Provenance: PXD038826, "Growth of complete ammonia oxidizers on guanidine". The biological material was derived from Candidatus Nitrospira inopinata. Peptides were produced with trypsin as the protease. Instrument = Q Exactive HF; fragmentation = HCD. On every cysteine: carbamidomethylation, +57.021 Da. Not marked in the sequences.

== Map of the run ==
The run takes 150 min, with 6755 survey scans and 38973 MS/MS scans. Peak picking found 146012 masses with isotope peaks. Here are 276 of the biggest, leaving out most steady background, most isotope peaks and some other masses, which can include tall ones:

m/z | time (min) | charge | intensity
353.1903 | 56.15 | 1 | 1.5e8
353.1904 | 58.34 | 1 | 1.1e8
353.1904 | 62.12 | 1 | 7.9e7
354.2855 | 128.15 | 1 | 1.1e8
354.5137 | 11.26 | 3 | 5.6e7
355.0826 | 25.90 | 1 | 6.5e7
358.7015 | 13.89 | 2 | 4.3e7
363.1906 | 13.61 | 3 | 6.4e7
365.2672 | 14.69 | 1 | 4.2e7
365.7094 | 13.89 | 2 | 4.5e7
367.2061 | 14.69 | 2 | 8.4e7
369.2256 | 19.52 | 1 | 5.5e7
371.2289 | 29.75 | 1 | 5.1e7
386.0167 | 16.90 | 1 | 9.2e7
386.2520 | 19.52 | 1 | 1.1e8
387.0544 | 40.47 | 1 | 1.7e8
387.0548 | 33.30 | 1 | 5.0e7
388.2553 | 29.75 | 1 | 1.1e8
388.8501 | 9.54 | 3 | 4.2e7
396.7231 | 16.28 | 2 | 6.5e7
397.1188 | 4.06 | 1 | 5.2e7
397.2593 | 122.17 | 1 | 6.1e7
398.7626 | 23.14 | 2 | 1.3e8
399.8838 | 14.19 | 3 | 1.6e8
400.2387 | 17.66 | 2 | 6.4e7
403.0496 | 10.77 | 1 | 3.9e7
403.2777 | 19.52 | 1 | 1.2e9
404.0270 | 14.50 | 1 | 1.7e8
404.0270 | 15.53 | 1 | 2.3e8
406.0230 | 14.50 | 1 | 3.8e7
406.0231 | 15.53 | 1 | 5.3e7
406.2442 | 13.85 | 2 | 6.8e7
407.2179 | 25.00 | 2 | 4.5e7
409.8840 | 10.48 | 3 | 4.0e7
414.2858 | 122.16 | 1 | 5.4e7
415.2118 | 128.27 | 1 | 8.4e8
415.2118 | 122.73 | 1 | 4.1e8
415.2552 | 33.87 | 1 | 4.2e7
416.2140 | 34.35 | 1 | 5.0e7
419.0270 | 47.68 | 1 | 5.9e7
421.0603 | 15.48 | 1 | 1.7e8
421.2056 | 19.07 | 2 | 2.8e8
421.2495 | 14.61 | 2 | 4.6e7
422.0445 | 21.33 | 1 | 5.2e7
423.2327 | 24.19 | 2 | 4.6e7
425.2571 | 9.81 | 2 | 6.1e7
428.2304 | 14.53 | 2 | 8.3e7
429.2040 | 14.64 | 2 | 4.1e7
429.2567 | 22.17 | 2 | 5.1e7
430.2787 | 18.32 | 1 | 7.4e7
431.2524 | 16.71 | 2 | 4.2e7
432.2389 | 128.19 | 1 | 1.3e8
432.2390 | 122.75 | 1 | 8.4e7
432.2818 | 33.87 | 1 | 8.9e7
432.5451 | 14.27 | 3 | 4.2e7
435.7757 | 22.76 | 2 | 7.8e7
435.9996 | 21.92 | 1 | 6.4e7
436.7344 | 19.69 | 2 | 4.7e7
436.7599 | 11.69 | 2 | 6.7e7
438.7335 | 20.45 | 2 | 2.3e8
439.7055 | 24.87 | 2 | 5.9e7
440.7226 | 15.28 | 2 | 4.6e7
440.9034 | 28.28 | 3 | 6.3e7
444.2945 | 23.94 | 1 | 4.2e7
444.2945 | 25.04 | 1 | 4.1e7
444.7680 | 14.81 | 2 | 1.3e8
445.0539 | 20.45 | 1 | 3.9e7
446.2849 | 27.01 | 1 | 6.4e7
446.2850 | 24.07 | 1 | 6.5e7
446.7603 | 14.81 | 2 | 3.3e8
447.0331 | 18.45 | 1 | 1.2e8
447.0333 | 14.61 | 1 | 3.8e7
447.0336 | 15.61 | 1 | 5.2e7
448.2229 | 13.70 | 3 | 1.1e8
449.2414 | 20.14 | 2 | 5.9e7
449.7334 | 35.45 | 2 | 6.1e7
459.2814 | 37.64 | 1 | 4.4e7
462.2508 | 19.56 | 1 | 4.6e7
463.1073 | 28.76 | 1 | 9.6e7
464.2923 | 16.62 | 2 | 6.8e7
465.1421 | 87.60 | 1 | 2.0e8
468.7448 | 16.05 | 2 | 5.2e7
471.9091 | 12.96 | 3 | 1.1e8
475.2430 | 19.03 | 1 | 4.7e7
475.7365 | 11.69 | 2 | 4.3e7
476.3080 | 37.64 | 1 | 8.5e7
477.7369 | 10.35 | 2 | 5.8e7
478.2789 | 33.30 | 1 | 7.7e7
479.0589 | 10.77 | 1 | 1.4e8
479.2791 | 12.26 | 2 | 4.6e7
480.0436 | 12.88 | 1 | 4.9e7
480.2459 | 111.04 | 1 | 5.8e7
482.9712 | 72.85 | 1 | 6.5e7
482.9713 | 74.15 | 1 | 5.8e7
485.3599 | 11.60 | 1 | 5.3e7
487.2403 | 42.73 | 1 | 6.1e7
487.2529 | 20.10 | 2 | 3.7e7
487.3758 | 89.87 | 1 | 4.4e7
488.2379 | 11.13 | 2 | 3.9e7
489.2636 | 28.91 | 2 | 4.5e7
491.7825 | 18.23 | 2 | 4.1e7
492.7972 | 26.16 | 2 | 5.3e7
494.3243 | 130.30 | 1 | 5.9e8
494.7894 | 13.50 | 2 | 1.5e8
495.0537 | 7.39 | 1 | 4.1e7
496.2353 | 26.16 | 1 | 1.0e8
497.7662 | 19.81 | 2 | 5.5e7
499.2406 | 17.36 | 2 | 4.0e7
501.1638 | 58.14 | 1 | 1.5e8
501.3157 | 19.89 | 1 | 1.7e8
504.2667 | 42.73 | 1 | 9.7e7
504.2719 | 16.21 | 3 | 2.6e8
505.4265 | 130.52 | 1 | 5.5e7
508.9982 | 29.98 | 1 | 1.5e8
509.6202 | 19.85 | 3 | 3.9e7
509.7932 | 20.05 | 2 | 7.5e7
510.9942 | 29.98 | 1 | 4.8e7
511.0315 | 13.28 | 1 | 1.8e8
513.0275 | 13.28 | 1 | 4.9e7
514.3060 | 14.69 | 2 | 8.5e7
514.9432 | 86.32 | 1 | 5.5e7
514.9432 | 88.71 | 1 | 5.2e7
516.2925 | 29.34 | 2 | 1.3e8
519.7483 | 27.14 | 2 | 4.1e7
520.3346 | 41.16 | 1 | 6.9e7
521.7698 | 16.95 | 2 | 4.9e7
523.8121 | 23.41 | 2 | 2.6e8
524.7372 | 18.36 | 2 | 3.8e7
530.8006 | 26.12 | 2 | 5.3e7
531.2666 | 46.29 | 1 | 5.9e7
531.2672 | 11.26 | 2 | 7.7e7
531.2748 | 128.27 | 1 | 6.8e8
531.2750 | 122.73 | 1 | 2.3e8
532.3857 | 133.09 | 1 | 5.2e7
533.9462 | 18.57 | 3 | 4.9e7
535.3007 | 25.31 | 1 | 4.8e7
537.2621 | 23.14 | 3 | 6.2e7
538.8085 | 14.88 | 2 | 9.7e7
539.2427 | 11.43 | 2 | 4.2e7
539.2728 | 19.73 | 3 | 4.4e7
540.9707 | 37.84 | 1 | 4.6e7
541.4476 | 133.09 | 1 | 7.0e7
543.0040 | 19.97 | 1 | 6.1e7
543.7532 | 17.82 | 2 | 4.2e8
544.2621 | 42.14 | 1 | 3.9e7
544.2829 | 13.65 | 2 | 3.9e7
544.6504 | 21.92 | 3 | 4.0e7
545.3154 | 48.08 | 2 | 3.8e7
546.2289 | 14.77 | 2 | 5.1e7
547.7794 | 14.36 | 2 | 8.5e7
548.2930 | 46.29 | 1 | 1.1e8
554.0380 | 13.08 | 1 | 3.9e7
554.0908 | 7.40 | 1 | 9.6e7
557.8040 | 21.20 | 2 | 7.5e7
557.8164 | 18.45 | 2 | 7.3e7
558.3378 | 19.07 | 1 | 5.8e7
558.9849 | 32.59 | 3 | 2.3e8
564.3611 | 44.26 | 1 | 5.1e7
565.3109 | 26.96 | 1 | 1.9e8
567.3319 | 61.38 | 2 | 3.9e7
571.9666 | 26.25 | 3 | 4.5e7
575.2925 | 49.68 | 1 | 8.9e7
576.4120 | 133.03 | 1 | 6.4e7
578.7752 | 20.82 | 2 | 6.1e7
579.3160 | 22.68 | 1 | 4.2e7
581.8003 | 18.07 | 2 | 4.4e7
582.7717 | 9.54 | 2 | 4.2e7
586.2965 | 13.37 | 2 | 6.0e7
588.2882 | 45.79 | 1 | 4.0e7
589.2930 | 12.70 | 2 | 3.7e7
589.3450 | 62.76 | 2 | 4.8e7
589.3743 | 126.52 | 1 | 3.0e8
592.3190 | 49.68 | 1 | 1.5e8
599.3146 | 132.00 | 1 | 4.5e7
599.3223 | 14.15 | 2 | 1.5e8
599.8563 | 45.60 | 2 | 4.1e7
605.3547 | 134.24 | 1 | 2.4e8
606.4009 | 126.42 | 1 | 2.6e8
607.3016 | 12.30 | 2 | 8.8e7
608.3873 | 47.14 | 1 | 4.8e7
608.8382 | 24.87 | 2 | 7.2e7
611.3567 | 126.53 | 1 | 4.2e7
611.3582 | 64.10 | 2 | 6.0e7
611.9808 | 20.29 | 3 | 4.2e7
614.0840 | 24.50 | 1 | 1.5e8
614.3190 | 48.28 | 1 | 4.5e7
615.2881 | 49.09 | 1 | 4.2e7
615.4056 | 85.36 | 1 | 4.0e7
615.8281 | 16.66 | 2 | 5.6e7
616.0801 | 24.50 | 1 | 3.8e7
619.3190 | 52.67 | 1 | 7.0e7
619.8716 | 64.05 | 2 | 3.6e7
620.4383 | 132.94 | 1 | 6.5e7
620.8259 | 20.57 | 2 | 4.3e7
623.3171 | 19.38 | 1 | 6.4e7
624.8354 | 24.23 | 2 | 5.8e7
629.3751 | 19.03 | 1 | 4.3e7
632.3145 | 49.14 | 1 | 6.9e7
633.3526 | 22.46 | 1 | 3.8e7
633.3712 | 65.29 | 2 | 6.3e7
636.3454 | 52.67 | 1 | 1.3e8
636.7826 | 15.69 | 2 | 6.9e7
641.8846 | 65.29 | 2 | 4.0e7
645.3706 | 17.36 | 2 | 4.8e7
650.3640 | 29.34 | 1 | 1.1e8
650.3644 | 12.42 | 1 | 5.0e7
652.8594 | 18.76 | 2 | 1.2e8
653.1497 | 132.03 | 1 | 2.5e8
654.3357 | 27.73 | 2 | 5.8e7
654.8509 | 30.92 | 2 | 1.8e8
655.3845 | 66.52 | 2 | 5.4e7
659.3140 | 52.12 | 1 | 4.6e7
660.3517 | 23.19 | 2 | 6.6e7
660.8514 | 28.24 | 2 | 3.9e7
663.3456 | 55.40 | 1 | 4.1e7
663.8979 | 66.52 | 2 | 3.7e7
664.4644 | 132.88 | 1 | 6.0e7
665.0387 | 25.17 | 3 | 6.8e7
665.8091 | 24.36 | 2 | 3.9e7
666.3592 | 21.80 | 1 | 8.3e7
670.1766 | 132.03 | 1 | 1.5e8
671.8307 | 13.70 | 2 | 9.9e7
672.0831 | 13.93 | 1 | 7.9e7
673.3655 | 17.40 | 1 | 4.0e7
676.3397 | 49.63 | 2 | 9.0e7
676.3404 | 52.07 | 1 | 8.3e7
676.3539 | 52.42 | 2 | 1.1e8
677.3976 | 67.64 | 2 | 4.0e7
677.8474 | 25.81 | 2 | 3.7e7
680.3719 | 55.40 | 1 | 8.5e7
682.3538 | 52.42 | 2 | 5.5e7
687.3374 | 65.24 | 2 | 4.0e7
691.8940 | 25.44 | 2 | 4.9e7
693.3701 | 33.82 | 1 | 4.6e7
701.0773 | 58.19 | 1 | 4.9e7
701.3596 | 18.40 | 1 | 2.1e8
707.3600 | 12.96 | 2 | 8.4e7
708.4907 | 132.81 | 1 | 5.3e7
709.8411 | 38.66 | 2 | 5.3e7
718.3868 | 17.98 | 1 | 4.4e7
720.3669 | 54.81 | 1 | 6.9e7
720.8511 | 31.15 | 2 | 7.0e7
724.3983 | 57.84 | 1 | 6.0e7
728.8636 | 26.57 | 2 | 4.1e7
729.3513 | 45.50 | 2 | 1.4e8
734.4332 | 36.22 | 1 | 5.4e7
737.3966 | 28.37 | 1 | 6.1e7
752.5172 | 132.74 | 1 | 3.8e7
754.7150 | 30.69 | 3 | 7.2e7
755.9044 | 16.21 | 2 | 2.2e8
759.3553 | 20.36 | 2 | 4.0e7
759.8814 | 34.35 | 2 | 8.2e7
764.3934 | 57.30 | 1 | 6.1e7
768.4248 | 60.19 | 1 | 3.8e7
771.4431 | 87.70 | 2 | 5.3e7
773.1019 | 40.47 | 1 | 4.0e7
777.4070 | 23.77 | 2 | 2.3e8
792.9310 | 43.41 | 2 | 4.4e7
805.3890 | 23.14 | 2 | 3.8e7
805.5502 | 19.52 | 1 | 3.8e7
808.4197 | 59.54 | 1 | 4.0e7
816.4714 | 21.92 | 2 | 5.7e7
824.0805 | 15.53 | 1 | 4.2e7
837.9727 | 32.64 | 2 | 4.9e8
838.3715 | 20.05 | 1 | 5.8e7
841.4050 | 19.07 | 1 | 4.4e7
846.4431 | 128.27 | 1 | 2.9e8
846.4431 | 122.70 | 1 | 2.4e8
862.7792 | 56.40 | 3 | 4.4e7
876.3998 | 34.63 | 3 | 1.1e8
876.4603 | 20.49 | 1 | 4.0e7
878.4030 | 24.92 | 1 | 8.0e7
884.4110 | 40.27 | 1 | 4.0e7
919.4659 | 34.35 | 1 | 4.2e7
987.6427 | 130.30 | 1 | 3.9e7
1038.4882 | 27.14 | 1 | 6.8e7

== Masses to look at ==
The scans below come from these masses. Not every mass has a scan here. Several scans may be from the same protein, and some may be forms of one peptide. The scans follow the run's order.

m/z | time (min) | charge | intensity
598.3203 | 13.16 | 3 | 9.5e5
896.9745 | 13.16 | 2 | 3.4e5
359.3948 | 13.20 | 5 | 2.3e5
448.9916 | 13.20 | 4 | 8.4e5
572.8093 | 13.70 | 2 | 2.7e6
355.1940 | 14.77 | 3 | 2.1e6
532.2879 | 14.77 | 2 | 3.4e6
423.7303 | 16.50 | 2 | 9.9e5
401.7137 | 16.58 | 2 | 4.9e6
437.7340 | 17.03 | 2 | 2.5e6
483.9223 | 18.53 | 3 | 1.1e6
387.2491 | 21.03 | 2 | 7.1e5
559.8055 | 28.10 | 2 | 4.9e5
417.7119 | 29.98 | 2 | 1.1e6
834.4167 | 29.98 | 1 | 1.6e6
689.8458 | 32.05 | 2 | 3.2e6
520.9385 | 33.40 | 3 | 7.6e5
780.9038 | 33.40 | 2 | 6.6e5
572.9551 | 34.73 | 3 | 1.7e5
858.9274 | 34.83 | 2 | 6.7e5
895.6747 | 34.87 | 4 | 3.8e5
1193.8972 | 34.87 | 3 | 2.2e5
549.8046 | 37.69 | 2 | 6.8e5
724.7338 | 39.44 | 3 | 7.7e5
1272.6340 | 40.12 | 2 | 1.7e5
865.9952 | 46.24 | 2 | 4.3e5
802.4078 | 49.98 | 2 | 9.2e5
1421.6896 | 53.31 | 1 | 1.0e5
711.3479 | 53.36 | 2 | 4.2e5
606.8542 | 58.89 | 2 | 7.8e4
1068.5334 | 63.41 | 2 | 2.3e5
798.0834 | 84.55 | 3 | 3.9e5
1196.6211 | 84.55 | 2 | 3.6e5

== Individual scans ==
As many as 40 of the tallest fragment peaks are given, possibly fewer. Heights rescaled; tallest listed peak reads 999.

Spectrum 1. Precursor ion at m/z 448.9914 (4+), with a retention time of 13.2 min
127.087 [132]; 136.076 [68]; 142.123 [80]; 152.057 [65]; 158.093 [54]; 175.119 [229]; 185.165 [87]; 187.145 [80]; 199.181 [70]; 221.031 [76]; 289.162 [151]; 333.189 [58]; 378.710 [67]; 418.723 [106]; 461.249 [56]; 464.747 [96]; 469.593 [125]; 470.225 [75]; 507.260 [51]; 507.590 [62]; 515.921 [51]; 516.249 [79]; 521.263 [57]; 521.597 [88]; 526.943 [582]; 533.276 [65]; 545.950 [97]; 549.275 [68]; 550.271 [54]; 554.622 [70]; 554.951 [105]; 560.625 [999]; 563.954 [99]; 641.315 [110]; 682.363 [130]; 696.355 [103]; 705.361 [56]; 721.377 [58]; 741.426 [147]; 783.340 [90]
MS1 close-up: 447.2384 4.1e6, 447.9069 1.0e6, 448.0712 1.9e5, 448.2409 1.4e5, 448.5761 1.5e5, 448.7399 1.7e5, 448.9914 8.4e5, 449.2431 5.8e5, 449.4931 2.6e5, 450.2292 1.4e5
Leading candidate: LTGDRTHDRPLLENR
Estimated probability: 90%
Protein: CHAT domain-containing protein (NITINOP_0595, A0A0S4KVA3, Candidatus Nitrospira)
Matched peaks: 158.093 is y1-NH3; 175.119 is y1; 187.145 is a2; 289.162 is y2; 469.593 is y11+++; 526.943 is y13+++; 560.625 is y14+++; 741.426 is y6

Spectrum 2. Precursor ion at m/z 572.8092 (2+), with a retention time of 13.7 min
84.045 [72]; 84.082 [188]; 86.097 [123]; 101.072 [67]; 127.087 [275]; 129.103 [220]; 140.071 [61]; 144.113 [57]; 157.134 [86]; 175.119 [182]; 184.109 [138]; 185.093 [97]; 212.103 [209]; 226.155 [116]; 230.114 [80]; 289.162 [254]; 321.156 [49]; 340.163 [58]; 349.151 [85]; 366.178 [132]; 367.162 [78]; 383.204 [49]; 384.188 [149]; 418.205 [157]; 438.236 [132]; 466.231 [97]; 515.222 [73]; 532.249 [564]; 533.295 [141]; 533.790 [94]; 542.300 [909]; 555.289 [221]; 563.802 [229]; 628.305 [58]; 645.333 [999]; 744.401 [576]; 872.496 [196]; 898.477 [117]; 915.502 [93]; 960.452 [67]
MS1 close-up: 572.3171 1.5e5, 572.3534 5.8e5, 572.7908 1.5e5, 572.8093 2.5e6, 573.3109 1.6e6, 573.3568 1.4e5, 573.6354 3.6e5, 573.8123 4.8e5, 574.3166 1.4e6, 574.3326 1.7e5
Leading candidate: QTK(+43.01)VLNEGGR
Estimated probability: 90%
Protein: Aspartyl/glutamyl-tRNA(Asn/Gln) amidotransferase subunit B (gatB, A0A0S4KSA2, Candidatus Nitrospira)
Matched peaks: 84.045 is imm(E-H2O); 86.097 is imm(L/I); 101.072 is a1; 175.119 is y1; 212.103 is b2-H2O; 230.114 is b2; 289.162 is y3; 383.204 is b3-H2O; 384.188 is b3-NH3; 418.205 is y4; 515.222 is y5-NH3; 532.249 is y5; 563.802 is precursor-H2O++; 628.305 is y6-NH3; 645.333 is y6; 744.401 is y7; 898.477 is y8-NH3; 915.502 is y8

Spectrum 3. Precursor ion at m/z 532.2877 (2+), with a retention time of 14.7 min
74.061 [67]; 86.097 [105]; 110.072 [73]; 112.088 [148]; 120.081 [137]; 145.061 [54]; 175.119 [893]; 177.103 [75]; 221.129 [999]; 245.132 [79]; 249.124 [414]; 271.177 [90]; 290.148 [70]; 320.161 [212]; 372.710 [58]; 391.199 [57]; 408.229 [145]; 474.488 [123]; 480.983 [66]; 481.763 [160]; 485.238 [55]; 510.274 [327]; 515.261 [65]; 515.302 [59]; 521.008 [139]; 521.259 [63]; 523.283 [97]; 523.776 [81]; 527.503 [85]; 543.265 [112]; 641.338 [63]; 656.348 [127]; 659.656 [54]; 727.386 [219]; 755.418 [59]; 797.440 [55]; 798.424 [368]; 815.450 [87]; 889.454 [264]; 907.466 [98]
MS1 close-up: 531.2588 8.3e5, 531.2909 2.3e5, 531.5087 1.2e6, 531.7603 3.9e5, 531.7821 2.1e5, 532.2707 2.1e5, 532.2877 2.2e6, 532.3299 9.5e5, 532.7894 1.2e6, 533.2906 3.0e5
Leading candidate: TFAALNRDR
Estimated probability: 99%
Protein: DUF1318 domain-containing protein (NITINOP_0594, A0A0S4KM82, Candidatus Nitrospira)
Matched peaks: 74.061 is a1; 86.097 is imm(L/I); 112.088 is imm(R-NH3); 120.081 is imm(F); 175.119 is y1; 221.129 is a2; 249.124 is b2; 290.148 is y2; 320.161 is b3; 372.710 is y6++; 391.199 is b4; 408.229 is y7++; 481.763 is y8++; 523.283 is precursor-H2O++; 523.776 is precursor-NH3++; 543.265 is y4-NH3; 656.348 is y5-NH3; 727.386 is y6-NH3; 797.440 is y7-H2O; 798.424 is y7-NH3; 815.450 is y7; 889.454 is b8

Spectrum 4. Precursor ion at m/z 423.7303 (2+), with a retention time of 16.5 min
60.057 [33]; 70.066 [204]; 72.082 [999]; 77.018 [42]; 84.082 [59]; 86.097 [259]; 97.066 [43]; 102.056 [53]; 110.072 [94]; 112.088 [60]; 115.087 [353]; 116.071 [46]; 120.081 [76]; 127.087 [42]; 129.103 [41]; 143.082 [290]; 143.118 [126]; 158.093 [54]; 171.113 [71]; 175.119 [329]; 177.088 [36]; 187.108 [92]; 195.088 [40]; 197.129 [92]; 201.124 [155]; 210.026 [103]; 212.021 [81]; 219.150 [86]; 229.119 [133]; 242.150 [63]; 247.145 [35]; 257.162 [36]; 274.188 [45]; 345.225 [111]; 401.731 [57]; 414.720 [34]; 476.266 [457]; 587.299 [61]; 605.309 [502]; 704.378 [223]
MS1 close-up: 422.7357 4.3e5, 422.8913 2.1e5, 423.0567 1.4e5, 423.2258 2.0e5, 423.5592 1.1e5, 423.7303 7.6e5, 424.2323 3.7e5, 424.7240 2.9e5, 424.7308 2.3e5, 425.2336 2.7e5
Leading candidate: AAVEMAVR
Estimated probability: 99%
Protein: Aspartyl/glutamyl-tRNA(Asn/Gln) amidotransferase subunit B (gatB, A0A0S4KSA2, Candidatus Nitrospira)
Matched peaks: 72.082 is imm(V); 102.056 is imm(E); 112.088 is imm(R-NH3); 115.087 is a2; 143.082 is b2; 143.118 is internal AV-CO; 158.093 is y1-NH3; 171.113 is internal AV; 175.119 is y1; 201.124 is internal VE-CO; 229.119 is internal VE; 242.150 is b3; 257.162 is y2-NH3; 274.188 is y2; 345.225 is y3; 476.266 is y4; 587.299 is y5-H2O; 605.309 is y5; 704.378 is y6

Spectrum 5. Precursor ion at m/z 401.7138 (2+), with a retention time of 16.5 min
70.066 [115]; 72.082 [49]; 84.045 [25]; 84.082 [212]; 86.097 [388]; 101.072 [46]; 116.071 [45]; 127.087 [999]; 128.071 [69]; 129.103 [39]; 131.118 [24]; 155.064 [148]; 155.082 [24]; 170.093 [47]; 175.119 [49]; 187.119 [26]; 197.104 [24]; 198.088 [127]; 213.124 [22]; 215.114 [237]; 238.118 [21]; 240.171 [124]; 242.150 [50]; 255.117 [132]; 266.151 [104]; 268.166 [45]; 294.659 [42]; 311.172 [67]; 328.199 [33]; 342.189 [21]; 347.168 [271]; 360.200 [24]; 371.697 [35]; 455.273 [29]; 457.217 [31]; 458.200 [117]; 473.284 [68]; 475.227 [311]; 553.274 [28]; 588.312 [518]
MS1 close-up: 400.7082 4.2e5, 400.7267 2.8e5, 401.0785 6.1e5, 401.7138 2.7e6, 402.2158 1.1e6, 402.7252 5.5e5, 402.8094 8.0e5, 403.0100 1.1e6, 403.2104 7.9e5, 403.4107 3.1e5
Leading candidate: unassigned

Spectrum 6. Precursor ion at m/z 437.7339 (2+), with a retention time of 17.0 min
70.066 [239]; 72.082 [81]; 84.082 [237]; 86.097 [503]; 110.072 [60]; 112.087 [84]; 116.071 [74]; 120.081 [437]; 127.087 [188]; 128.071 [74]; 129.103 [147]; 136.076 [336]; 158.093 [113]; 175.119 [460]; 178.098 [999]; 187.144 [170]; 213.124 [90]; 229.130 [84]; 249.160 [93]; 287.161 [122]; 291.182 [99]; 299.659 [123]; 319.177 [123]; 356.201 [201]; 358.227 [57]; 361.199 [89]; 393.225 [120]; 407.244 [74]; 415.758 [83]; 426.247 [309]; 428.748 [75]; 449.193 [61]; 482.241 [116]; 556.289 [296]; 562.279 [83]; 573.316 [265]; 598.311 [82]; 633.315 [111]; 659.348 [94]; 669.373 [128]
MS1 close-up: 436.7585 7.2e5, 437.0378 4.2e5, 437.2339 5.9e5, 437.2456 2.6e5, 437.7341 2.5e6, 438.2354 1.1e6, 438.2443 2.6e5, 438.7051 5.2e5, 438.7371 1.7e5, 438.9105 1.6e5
Leading candidate: AGLALNCR
Estimated probability: 80%
Protein: Aspartyl/glutamyl-tRNA(Asn/Gln) amidotransferase subunit B (gatB, A0A0S4KSA2, Candidatus Nitrospira), if the peptide is right
Matched peaks: 86.097 is imm(L/I); 112.087 is imm(R-NH3); 158.093 is y1-NH3; 175.119 is y1; 449.193 is y3; 562.279 is y4; 633.315 is y5

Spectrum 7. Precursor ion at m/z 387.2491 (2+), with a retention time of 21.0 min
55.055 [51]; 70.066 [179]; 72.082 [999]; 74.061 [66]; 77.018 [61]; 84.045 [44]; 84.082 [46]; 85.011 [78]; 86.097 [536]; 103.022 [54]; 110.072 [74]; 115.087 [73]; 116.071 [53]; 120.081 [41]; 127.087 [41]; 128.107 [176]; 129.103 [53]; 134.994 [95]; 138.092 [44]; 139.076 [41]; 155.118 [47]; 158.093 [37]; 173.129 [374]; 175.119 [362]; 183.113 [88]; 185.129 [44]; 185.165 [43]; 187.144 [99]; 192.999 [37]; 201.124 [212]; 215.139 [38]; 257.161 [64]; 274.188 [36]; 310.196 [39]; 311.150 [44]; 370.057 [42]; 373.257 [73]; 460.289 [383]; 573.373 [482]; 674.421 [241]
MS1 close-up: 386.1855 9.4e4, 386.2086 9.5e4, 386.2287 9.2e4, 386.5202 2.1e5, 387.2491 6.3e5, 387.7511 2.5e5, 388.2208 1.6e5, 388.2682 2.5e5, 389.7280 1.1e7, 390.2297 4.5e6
Leading candidate: VTLSVVR
Estimated probability: 98%
Protein: CHAT domain-containing protein (NITINOP_0595, A0A0S4KVA3, Candidatus Nitrospira)
Matched peaks: 72.082 is imm(V); 74.061 is imm(T); 86.097 is imm(L/I); 158.093 is y1-NH3; 173.129 is a2; 175.119 is y1; 183.113 is b2-H2O; 187.144 is internal TL-CO; 201.124 is b2; 215.139 is internal TL; 257.161 is y2-NH3; 274.188 is y2; 373.257 is y3; 460.289 is y4; 573.373 is y5; 674.421 is y6

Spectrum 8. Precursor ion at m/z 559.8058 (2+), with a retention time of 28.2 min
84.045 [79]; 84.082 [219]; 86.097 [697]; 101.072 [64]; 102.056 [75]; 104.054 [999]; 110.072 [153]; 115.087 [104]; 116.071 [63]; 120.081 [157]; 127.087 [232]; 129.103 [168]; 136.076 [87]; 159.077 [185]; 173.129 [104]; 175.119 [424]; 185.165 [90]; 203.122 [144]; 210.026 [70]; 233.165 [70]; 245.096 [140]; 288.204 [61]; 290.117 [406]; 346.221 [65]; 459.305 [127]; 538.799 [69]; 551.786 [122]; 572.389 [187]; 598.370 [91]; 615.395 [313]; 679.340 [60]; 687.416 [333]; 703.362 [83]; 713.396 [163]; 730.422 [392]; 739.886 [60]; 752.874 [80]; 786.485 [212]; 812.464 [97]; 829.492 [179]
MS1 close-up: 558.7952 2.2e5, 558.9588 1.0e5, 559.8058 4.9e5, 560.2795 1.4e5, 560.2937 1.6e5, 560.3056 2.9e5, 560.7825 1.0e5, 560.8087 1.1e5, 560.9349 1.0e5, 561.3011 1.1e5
Leading candidate: TGMVDGVLK(+43.01)R
Estimated probability: 90%
Protein: Peptidyl-prolyl cis-trans isomerase (fkpA, A0A0S4L1D4, Candidatus Nitrospira)
Matched peaks: 86.097 is imm(L/I); 104.054 is imm(M); 159.077 is b2; 175.119 is y1; 290.117 is b3; 346.221 is y2; 459.305 is y3; 598.370 is y5-NH3; 615.395 is y5; 713.396 is y6-NH3; 730.422 is y6; 812.464 is y7-NH3; 829.492 is y7

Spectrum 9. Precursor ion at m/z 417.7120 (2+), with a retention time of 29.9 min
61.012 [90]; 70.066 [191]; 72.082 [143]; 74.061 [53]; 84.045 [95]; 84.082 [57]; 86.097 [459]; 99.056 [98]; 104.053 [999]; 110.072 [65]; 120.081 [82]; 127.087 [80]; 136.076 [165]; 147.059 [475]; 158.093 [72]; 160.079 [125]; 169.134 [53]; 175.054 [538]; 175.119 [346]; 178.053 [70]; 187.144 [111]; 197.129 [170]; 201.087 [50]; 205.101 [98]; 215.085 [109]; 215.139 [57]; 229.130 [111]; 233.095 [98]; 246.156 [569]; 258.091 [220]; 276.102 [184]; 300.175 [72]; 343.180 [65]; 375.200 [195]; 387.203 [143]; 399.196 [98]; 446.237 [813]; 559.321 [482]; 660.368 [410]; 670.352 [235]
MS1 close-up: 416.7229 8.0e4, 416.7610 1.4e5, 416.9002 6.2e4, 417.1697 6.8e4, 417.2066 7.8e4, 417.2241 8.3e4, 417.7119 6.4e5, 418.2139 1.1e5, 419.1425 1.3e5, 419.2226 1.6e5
Leading candidate: GSMLEAAR
Estimated probability: 85%
Could also be: GSMLAEAR (confidence 5%)
Protein: SGNH hydrolase-type esterase domain-containing protein (NITINOP_2722, A0A0S4KWY5, Candidatus Nitrospira)
Matched peaks for the first candidate: 84.045 is imm(E-H2O); 86.097 is imm(L/I); 104.053 is imm(M); 158.093 is y1-NH3; 175.119 is y1; 201.087 is internal EA; 229.130 is y2-NH3; 246.156 is y2; 258.091 is b3-H2O; 276.102 is b3; 446.237 is y4; 559.321 is y5

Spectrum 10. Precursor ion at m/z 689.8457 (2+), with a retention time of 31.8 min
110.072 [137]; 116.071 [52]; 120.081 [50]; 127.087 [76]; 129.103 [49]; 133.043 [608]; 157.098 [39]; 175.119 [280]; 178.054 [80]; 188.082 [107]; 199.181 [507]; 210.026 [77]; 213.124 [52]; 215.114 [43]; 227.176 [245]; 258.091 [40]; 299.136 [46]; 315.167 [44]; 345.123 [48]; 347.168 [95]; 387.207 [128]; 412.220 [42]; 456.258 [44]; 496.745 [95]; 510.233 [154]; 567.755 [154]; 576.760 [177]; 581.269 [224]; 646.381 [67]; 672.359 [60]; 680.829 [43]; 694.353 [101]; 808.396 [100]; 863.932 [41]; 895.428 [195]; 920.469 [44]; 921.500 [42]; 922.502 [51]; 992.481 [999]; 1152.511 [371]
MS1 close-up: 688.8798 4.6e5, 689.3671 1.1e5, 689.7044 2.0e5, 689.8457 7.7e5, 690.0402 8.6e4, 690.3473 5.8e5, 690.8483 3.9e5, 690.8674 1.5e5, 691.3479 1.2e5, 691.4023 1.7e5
Leading candidate: LICPSNLAYGDR
Estimated probability: 99%
Protein: Peptidyl-prolyl cis-trans isomerase (fkpA, A0A0S4L1D4, Candidatus Nitrospira)
Matched peaks: 133.043 is imm(C(cam)); 175.119 is y1; 199.181 is a2; 227.176 is b2; 258.091 is internal CP; 299.136 is internal PSN; 315.167 is internal SNL; 345.123 is internal CPS; 347.168 is y3; 387.207 is b3; 412.220 is internal PSNL; 496.745 is y9++; 510.233 is y4; 567.755 is y10-H2O++; 576.760 is y10++; 581.269 is y5; 694.353 is y6; 808.396 is y7; 895.428 is y8; 992.481 is y9; 1152.511 is y10

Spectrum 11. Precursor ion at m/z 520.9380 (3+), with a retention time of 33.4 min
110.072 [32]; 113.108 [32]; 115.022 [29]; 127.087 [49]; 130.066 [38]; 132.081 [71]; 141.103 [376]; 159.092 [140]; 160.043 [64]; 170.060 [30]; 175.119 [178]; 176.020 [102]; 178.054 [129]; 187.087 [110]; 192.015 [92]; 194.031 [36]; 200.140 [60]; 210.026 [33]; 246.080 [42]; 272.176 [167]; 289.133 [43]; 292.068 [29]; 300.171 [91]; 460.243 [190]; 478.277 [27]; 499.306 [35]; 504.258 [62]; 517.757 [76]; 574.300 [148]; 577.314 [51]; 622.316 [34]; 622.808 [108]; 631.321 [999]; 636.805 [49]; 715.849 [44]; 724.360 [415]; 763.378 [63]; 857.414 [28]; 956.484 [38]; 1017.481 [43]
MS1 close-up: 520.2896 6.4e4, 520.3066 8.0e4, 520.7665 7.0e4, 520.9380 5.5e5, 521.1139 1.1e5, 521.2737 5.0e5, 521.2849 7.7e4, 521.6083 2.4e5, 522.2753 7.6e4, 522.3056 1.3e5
Leading candidate: LWNIDRGETAVMR
Estimated probability: 99%
Protein: Aspartyl/glutamyl-tRNA(Asn/Gln) amidotransferase subunit B (gatB, A0A0S4KSA2, Candidatus Nitrospira)
Matched peaks: 159.092 is imm(W); 175.119 is y1; 272.176 is a2; 289.133 is y2-NH3; 300.171 is b2; 460.243 is y8++; 517.757 is y9++; 574.300 is y10++; 577.314 is y5; 622.316 is y11-H2O++; 622.808 is y11-NH3++; 631.321 is y11++; 715.849 is y12-NH3++; 724.360 is y12++; 763.378 is y7; 1017.481 is y9-NH3

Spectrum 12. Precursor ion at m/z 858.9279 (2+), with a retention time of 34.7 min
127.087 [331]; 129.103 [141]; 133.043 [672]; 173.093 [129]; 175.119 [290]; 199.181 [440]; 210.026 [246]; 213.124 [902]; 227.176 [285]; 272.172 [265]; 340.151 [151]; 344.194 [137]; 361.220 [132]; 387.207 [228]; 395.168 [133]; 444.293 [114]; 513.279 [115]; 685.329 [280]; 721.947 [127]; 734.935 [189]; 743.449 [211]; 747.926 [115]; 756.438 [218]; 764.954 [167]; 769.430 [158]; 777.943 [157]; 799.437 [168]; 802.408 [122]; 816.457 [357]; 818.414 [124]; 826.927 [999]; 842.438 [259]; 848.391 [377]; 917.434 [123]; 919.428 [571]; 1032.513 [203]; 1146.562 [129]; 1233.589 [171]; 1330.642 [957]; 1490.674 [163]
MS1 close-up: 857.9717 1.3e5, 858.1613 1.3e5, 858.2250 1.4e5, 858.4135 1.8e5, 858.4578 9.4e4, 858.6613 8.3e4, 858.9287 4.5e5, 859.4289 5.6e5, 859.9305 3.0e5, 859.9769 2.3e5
Compared with scan 10, this peptide measures about 338.16 Da heavier. Shared peaks include scan 10's b2 and b3. Moved by the same mass: scan 10's y1 to 513.279 (y5 here), y4 to 848.391 (y8 here), y5 to 919.428 (y9 here), y7 to 1146.562 (y11 here), y8 to 1233.589 (y12 here).
Leading candidate: LICPSNLAYGDRGSPP
Estimated probability: 99%
Protein: Peptidyl-prolyl cis-trans isomerase (fkpA, A0A0S4L1D4, Candidatus Nitrospira)
Matched peaks: 133.043 is imm(C(cam)); 199.181 is a2; 213.124 is y2; 227.176 is b2; 387.207 is b3; 513.279 is y5; 685.329 is b6; 848.391 is y8; 919.428 is y9; 1032.513 is b9; 1146.562 is y11; 1233.589 is y12; 1330.642 is y13; 1490.674 is y14

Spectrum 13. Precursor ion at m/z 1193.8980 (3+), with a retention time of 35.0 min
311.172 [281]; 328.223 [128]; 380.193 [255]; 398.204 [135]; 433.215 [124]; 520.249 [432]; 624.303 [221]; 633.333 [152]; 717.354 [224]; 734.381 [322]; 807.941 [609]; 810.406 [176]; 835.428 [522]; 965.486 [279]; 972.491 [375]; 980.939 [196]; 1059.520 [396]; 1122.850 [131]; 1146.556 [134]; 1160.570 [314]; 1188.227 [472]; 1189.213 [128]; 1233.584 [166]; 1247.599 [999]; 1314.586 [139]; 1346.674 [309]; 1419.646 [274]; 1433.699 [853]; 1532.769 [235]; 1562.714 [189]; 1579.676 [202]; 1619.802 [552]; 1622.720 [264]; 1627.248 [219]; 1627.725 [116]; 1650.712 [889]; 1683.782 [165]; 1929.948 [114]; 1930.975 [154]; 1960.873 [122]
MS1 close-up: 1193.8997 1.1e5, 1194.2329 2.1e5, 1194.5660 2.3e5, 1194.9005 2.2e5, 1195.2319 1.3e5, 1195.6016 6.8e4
Leading candidate: TLLEGEESRMSGECAPNVSVSVSTSHTTISGGGSR
Estimated probability: 99%
Protein: Keratin, type II cytoskeletal 1 (KRT1, P04264, Homo sapiens) (or a close relative), a common contaminant
Matched peaks: 311.172 is internal PNV; 328.223 is b3; 398.204 is internal PNVS; 433.215 is y5; 520.249 is y6; 624.303 is y13++; 633.333 is y7; 717.354 is y15++; 734.381 is y8; 810.406 is y17++; 835.428 is y9; 965.486 is y20++; 972.491 is y10; 980.939 is b18++; 1059.520 is y11; 1146.556 is b10; 1160.570 is y12; 1188.227 is precursor-NH3+++; 1233.584 is b11; 1247.599 is y13; 1346.674 is y14; 1419.646 is b13; 1433.699 is y15; 1532.769 is y16; 1579.676 is b14; 1619.802 is y17; 1622.720 is a15; 1650.712 is b15; 1960.873 is b18

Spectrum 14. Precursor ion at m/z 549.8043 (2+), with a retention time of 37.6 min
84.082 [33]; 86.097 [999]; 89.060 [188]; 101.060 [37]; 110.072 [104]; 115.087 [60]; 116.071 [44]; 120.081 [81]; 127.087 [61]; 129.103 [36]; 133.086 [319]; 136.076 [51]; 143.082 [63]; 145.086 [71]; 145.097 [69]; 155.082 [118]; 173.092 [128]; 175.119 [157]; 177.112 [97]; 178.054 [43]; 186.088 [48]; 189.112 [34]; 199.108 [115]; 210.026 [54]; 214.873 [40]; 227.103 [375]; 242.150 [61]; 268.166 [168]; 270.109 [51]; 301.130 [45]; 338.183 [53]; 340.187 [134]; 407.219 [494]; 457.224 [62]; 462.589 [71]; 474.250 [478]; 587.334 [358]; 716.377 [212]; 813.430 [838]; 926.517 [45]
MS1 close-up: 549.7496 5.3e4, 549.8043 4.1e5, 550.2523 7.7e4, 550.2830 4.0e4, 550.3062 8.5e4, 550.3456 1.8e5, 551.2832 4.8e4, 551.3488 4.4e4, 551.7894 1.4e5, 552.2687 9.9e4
Leading candidate: ATLPELPMAR
Estimated probability: 99%
Protein: Aspartyl/glutamyl-tRNA(Asn/Gln) amidotransferase subunit B (gatB, A0A0S4KSA2, Candidatus Nitrospira)
Matched peaks: 86.097 is imm(L/I); 145.097 is a2; 155.082 is b2-H2O; 173.092 is b2; 175.119 is y1; 199.108 is internal PE-CO; 227.103 is internal PE; 268.166 is b3-H2O; 340.187 is internal LPE; 407.219 is y7++; 457.224 is y4-NH3; 474.250 is y4; 587.334 is y5; 716.377 is y6; 813.430 is y7; 926.517 is y8

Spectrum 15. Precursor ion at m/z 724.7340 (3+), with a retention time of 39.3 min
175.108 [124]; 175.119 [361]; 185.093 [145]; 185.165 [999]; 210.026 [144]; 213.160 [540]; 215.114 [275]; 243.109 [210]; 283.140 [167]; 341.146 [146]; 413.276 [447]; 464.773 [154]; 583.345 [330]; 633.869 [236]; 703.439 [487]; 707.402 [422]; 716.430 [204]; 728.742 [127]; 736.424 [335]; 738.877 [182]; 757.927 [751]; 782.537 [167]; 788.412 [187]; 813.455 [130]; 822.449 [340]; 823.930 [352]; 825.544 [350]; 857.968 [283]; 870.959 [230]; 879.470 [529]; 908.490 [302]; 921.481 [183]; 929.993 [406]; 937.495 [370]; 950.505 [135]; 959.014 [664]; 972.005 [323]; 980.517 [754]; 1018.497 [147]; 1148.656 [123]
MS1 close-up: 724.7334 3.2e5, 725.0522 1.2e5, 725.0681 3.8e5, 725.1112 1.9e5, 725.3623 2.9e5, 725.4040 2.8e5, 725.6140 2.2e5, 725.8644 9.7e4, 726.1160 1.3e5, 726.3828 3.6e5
Leading candidate: VLTTNETFTPQDLPK(+43.01)IRR
Estimated probability: 75%
Protein: DUF1318 domain-containing protein (NITINOP_0594, A0A0S4KM82, Candidatus Nitrospira), if the peptide is right
Matched peaks: 175.119 is y1; 185.165 is a2; 213.160 is b2; 341.146 is internal PQD; 413.276 is y6++; 583.345 is y9++; 633.869 is y10++; 707.402 is y11++; 757.927 is y12++; 822.449 is y13++; 825.544 is y6; 870.959 is y14-NH3++; 879.470 is y14++; 921.481 is b16++; 929.993 is y15++; 972.005 is y16-NH3++; 980.517 is y16++; 1148.656 is y9-NH3

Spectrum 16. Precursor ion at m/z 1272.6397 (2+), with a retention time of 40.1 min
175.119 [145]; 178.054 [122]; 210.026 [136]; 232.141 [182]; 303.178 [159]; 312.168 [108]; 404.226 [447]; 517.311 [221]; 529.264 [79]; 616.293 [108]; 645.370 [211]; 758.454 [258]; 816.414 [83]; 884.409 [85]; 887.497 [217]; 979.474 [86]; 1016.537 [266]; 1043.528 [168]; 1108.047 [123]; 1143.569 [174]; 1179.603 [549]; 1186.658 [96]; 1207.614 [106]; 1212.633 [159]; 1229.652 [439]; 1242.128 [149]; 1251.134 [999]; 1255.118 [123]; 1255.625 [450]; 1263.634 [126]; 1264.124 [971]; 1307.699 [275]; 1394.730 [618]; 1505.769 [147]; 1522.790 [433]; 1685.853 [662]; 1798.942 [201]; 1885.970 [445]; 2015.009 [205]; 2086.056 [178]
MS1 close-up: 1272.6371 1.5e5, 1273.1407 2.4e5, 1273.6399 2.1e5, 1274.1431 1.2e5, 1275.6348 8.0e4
Leading candidate: SK(+43.01)AEAESLYQSKYEELQITAGR
Estimated probability: 80%
Could also be: (+43.01)-SKAEAESLYQSKYEELQITAGR (confidence 5%)
Protein: Keratin, type II cytoskeletal 1 (KRT1, P04264, Homo sapiens) (or a close relative), a common contaminant
Matched peaks for the first candidate: 175.119 is y1; 232.141 is y2; 303.178 is y3; 312.168 is b3-H2O; 404.226 is y4; 517.311 is y5; 645.370 is y6; 758.454 is y7; 887.497 is y8; 1016.537 is y9; 1043.528 is y18++; 1108.047 is y19++; 1143.569 is y20++; 1179.603 is y10; 1263.634 is precursor-H2O++; 1264.124 is precursor-NH3++; 1307.699 is y11; 1394.730 is y12; 1505.769 is y13-NH3; 1522.790 is y13; 1685.853 is y14; 1798.942 is y15; 1885.970 is y16; 2015.009 is y17; 2086.056 is y18

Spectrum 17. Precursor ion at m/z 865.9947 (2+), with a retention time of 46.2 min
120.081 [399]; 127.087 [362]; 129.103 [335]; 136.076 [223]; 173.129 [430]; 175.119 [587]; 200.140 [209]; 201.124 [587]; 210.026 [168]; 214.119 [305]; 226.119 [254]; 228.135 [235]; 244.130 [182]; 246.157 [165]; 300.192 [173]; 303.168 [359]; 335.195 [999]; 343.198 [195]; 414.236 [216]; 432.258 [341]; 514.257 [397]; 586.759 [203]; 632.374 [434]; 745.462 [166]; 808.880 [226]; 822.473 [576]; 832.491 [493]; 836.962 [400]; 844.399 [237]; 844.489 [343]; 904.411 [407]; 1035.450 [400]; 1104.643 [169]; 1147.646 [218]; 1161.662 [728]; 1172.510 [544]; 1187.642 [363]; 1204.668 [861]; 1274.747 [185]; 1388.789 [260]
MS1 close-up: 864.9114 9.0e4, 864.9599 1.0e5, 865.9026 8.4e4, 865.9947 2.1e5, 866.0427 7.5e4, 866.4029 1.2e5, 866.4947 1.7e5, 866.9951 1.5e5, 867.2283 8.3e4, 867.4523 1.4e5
Leading candidate: (+43.01)-SLVNLGGSKSISISVAR
Estimated probability: 40%
Could also be: SLVNLGGSK(+43.01)SISISVAR (confidence 40%)
Protein: Keratin, type II cytoskeletal 1 (KRT1, P04264, Homo sapiens) (or a close relative), a common contaminant, if the peptide is right
Matched peaks for the first candidate: 175.119 is y1; 226.119 is b2-H2O; 228.135 is internal LGG; 244.130 is b2; 246.157 is y2; 300.192 is internal ISV; 303.168 is internal SKS; 343.198 is b3; 432.258 is y4; 632.374 is y6; 745.462 is y7; 832.491 is y8; 1104.643 is y11; 1161.662 is y12; 1274.747 is y13; 1388.789 is y14

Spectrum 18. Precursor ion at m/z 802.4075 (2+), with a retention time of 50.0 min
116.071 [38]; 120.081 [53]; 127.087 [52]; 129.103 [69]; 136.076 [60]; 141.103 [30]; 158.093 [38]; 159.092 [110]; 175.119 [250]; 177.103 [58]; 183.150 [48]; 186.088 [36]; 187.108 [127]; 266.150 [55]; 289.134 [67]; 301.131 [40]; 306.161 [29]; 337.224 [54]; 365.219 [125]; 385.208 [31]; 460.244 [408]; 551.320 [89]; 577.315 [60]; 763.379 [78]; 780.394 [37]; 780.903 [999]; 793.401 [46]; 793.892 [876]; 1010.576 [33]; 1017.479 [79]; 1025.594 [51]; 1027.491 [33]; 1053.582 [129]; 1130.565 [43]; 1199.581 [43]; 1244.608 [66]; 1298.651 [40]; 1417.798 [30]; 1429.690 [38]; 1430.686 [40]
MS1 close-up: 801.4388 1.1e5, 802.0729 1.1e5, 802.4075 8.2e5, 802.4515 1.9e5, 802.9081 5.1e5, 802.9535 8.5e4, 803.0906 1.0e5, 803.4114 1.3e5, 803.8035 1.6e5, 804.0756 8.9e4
Against scan 11, the neutral mass is about 43.01 Da heavier. Shared peaks include that scan's y1, y5, y7 and y8++.
Leading candidate: (+43.01)-LWNIDRGETAVMR
Estimated probability: 90%
Protein: Aspartyl/glutamyl-tRNA(Asn/Gln) amidotransferase subunit B (gatB, A0A0S4KSA2, Candidatus Nitrospira)
Matched peaks: 129.103 is a1; 158.093 is y1-NH3; 159.092 is imm(W); 175.119 is y1; 289.134 is y2-NH3; 301.131 is internal WN; 306.161 is y2; 460.244 is y8++; 577.315 is y5; 763.379 is y7; 793.401 is precursor-H2O++; 793.892 is precursor-NH3++; 1017.479 is y9-NH3; 1027.491 is b8; 1130.565 is y10-NH3; 1199.581 is b10; 1244.608 is y11-NH3; 1298.651 is b11; 1429.690 is b12; 1430.686 is y12-NH3

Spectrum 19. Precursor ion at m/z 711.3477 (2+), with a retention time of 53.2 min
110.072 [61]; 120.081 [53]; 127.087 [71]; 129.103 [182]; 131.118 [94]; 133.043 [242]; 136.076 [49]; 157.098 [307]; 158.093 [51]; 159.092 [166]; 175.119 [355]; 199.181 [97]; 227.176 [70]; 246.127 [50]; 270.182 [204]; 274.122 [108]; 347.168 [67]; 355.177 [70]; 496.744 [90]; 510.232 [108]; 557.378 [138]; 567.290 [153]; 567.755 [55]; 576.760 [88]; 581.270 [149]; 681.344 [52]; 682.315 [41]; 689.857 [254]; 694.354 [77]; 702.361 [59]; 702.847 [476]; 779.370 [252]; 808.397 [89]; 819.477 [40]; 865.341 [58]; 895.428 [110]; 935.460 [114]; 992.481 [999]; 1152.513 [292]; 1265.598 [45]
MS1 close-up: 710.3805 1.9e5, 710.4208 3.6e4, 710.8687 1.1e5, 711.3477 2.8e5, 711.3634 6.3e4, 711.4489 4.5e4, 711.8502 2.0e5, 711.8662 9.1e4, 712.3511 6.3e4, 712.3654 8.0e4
Against scan 10, this peptide measures about 43.00 Da heavier. Recurring here: that scan's y5, y6, y7, y8, y9, y9++, y10 and y10++. Moved by the same mass: scan 10's b2 to 270.182.
Leading candidate: (+43.01)-LICPSNLAYGDR
Estimated probability: 85%
Protein: Peptidyl-prolyl cis-trans isomerase (fkpA, A0A0S4L1D4, Candidatus Nitrospira)
Matched peaks: 129.103 is a1; 133.043 is imm(C(cam)); 136.076 is imm(Y); 157.098 is b1; 158.093 is y1-NH3; 175.119 is y1; 246.127 is internal IC-CO; 270.182 is b2; 274.122 is internal IC; 347.168 is y3; 496.744 is y9++; 510.232 is y4; 567.755 is y10-H2O++; 576.760 is y10++; 581.270 is y5; 694.354 is y6; 808.397 is y7; 895.428 is y8; 992.481 is y9; 1152.513 is y10; 1265.598 is y11

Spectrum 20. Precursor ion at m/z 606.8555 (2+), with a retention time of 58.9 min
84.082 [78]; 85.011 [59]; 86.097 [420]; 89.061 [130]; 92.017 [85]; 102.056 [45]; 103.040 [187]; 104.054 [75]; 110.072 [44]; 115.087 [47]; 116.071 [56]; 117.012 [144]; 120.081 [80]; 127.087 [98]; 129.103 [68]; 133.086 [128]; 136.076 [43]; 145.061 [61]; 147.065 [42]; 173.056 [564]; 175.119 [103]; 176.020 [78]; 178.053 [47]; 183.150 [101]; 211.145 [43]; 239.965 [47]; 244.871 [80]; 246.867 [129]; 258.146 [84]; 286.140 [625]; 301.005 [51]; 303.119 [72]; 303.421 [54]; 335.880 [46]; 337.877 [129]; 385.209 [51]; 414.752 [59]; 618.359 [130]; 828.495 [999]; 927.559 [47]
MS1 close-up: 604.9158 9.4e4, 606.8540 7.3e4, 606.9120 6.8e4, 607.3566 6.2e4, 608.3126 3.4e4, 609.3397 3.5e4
Leading candidate: (+43.01)-ELVPITTLAGR
Estimated probability: 90%
Protein: CHAT domain-containing protein (NITINOP_0595, A0A0S4KVA3, Candidatus Nitrospira)
Matched peaks: 86.097 is imm(L/I); 102.056 is imm(E); 145.061 is a1; 173.056 is b1; 175.119 is y1; 183.150 is internal PI-CO; 211.145 is internal PI; 258.146 is a2; 286.140 is b2; 385.209 is b3; 414.752 is y8++; 618.359 is y6; 828.495 is y8; 927.559 is y9

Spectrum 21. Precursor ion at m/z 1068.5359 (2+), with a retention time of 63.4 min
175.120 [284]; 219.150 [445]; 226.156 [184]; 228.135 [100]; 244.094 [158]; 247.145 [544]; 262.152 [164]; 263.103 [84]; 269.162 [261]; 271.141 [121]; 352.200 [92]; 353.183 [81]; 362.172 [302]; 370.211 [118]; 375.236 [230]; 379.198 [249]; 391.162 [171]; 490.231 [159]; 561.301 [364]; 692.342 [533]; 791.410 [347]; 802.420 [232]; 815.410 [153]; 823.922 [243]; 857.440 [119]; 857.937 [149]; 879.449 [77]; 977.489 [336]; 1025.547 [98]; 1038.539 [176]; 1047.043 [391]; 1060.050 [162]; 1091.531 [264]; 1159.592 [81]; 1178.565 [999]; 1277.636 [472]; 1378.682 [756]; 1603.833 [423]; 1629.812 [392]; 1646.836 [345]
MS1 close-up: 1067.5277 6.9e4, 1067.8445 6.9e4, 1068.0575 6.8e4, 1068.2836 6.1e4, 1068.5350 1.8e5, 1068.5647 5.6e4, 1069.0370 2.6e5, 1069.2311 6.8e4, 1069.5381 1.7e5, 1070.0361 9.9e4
Leading candidate: VFDQPK(+43.01)TVSNWVMGELSR
Estimated probability: 90%
Protein: Aspartyl/glutamyl-tRNA(Asn/Gln) amidotransferase subunit B (gatB, A0A0S4KSA2, Candidatus Nitrospira)
Matched peaks: 175.120 is y1; 219.150 is a2; 244.094 is internal DQ; 247.145 is b2; 262.152 is y2; 263.103 is internal FD; 269.162 is internal PK(+43.01); 352.200 is internal PK(+43.01)T-H2O; 362.172 is b3; 370.211 is internal PK(+43.01)T; 375.236 is y3; 391.162 is internal FDQ; 490.231 is b4; 561.301 is y5; 692.342 is y6; 791.410 is y7; 815.410 is y14-NH3++; 823.922 is y14++; 977.489 is y8; 1091.531 is y9; 1178.565 is y10; 1277.636 is y11; 1378.682 is y12; 1629.812 is y14-NH3; 1646.836 is y14

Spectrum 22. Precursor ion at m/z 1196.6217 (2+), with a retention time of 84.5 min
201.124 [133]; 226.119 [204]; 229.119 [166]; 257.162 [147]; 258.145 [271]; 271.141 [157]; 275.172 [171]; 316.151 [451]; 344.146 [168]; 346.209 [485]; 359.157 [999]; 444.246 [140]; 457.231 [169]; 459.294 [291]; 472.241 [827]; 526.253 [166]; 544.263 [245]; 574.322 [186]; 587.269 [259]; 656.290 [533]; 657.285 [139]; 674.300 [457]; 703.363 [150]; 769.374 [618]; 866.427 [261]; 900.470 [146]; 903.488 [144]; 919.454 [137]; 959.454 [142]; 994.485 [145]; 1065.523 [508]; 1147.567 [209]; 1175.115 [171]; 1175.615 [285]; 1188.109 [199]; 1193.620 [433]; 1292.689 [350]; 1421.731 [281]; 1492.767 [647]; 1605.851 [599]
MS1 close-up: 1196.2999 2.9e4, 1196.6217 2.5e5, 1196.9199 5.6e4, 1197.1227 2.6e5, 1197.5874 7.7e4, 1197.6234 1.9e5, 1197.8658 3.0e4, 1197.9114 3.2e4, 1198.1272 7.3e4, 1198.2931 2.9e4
Leading candidate: (+43.01)-SLDLDSIIAEVKAQYEDIAQK
Estimated probability: 90%
Protein: Keratin, type II cytoskeletal 1 (KRT1, P04264, Homo sapiens) (or a close relative), a common contaminant
Matched peaks: 201.124 is internal SI; 226.119 is b2-H2O; 229.119 is internal LD; 257.162 is y2-H2O; 258.145 is y2-NH3; 275.172 is y2; 316.151 is internal LDS; 344.146 is internal DLD; 346.209 is y3; 359.157 is b3; 444.246 is a4; 457.231 is internal LDLD; 459.294 is y4; 472.241 is b4; 574.322 is y5; 587.269 is b5; 656.290 is b6-H2O; 674.300 is b6; 703.363 is y6; 769.374 is b7-H2O; 866.427 is y7; 900.470 is b8; 903.488 is y16++; 994.485 is y8; 1065.523 is y9; 1175.615 is y10-H2O; 1188.109 is precursor-NH3++; 1193.620 is y10; 1292.689 is y11; 1421.731 is y12; 1492.767 is y13; 1605.851 is y14

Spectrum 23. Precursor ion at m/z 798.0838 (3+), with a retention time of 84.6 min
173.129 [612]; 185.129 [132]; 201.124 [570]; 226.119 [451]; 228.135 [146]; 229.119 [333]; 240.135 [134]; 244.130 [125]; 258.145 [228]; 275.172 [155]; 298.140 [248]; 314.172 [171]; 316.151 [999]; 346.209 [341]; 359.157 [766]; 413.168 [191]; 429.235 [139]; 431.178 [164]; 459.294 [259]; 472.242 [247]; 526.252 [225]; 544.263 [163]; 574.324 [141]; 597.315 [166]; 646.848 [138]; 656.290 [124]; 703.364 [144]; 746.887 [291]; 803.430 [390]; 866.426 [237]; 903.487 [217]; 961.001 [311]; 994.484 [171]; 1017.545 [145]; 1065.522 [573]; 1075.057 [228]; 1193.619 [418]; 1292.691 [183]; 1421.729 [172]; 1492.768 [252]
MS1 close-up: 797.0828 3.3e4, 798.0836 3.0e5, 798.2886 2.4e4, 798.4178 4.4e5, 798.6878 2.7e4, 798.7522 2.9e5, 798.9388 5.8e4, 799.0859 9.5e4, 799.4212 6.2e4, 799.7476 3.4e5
Same neutral mass as scan 22, at another charge and at about the same time. Shared peaks include that scan's y7, y8, y9, y10, y11, y12, y13 and y16++.
Leading candidate: (+43.01)-SLDLDSIIAEVKAQYEDIAQK
Estimated probability: 90%
Protein: Keratin, type II cytoskeletal 1 (KRT1, P04264, Homo sapiens) (or a close relative), a common contaminant
Matched peaks: 173.129 is internal SI-CO; 185.129 is internal IA; 201.124 is internal SI; 226.119 is b2-H2O; 229.119 is internal LD; 244.130 is b2; 258.145 is y2-NH3; 275.172 is y2; 298.140 is internal LDS-H2O; 314.172 is internal IAE; 316.151 is internal LDS; 346.209 is y3; 359.157 is b3; 429.235 is internal LDSI; 431.178 is internal DLDS; 459.294 is y4; 472.242 is b4; 574.324 is y5; 597.315 is y10++; 646.848 is y11++; 656.290 is b6-H2O; 703.364 is y6; 746.887 is y13++; 803.430 is y14++; 866.426 is y7; 903.487 is y16++; 961.001 is y17++; 994.484 is y8; 1017.545 is y18++; 1065.522 is y9; 1075.057 is y19++; 1193.619 is y10; 1292.691 is y11; 1421.729 is y12; 1492.768 is y13

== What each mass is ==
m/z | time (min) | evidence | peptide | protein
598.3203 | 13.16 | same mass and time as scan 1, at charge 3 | LTGDRTHDRPLLENR | CHAT domain-containing protein (A0A0S4KVA3)
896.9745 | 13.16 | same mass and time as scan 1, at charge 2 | LTGDRTHDRPLLENR | CHAT domain-containing protein (A0A0S4KVA3)
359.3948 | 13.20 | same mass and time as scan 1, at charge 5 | LTGDRTHDRPLLENR | CHAT domain-containing protein (A0A0S4KVA3)
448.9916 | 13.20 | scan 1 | LTGDRTHDRPLLENR | CHAT domain-containing protein (A0A0S4KVA3)
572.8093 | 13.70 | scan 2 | QTK(+43.01)VLNEGGR | gatB
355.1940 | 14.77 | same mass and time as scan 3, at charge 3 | TFAALNRDR | DUF1318 domain-containing protein (A0A0S4KM82)
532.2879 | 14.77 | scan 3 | TFAALNRDR | DUF1318 domain-containing protein (A0A0S4KM82)
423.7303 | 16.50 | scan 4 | AAVEMAVR | gatB
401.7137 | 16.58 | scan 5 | no label | -
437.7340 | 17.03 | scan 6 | AGLALNCR (uncertain) | gatB, if the peptide is right
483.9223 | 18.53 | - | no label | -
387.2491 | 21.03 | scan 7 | VTLSVVR | CHAT domain-containing protein (A0A0S4KVA3)
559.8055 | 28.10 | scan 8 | TGMVDGVLK(+43.01)R | fkpA
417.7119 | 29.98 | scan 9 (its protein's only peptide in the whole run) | GSMLEAAR | SGNH hydrolase-type esterase domain-containing protein (A0A0S4KWY5) (rests on one peptide)
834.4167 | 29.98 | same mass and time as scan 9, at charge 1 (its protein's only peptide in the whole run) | GSMLEAAR | SGNH hydrolase-type esterase domain-containing protein (A0A0S4KWY5) (rests on one peptide)
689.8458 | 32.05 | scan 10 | LICPSNLAYGDR | fkpA
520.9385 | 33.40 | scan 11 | LWNIDRGETAVMR | gatB
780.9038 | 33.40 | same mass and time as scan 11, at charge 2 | LWNIDRGETAVMR | gatB
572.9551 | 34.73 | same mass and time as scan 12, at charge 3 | LICPSNLAYGDRGSPP | fkpA
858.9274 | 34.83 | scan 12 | LICPSNLAYGDRGSPP | fkpA
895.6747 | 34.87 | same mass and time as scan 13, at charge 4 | TLLEGEESRMSGECAPNVSVSVSTSHTTISGGGSR | KRT1 of Homo sapiens (or a close relative), a contaminant
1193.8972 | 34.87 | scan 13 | TLLEGEESRMSGECAPNVSVSVSTSHTTISGGGSR | KRT1 of Homo sapiens (or a close relative), a contaminant
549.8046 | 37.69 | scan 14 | ATLPELPMAR | gatB
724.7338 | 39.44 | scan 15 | VLTTNETFTPQDLPK(+43.01)IRR (uncertain) | DUF1318 domain-containing protein (A0A0S4KM82), if the peptide is right
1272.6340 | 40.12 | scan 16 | SK(+43.01)AEAESLYQSKYEELQITAGR (site uncertain) | KRT1 of Homo sapiens (or a close relative), a contaminant
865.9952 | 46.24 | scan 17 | (+43.01)-SLVNLGGSKSISISVAR (only a guess) | KRT1 of Homo sapiens (or a close relative), a contaminant, if the peptide is right
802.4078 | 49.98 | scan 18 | (+43.01)-LWNIDRGETAVMR | gatB
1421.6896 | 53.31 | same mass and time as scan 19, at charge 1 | (+43.01)-LICPSNLAYGDR | fkpA
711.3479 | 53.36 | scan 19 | (+43.01)-LICPSNLAYGDR | fkpA
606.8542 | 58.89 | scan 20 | (+43.01)-ELVPITTLAGR | CHAT domain-containing protein (A0A0S4KVA3)
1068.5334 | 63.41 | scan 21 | VFDQPK(+43.01)TVSNWVMGELSR | gatB
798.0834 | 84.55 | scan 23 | (+43.01)-SLDLDSIIAEVKAQYEDIAQK | KRT1 of Homo sapiens (or a close relative), a contaminant
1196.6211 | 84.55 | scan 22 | (+43.01)-SLDLDSIIAEVKAQYEDIAQK | KRT1 of Homo sapiens (or a close relative), a contaminant

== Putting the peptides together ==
- Scans 1, 7 and 20: 3 peptides of CHAT domain-containing protein (NITINOP_0595, A0A0S4KVA3, Candidatus Nitrospira). These scans cover residues 394-400, 1502-1516 and 1540-1550 of its 2601 residues.
- Scans 2, 4, 11, 14, 18 and 21: 5 peptides of Aspartyl/glutamyl-tRNA(Asn/Gln) amidotransferase subunit B (gatB, A0A0S4KSA2, Candidatus Nitrospira). These scans cover residues 54-61, 233-242, 249-261, 292-301 and 335-352 of its 476 residues. Scan 6 may belong here too.
- Scans 8, 10, 12 and 19: 3 peptides of Peptidyl-prolyl cis-trans isomerase (fkpA, A0A0S4L1D4, Candidatus Nitrospira). These scans cover residues 60-69 and 190-205 of its 225 residues.
- Scans 13, 16, 22 and 23: 3 peptides of Keratin, type II cytoskeletal 1 (KRT1, P04264, Homo sapiens), a common contaminant. These scans cover residues 344-386 and 484-518 of its 644 residues. Scan 17 may belong here too.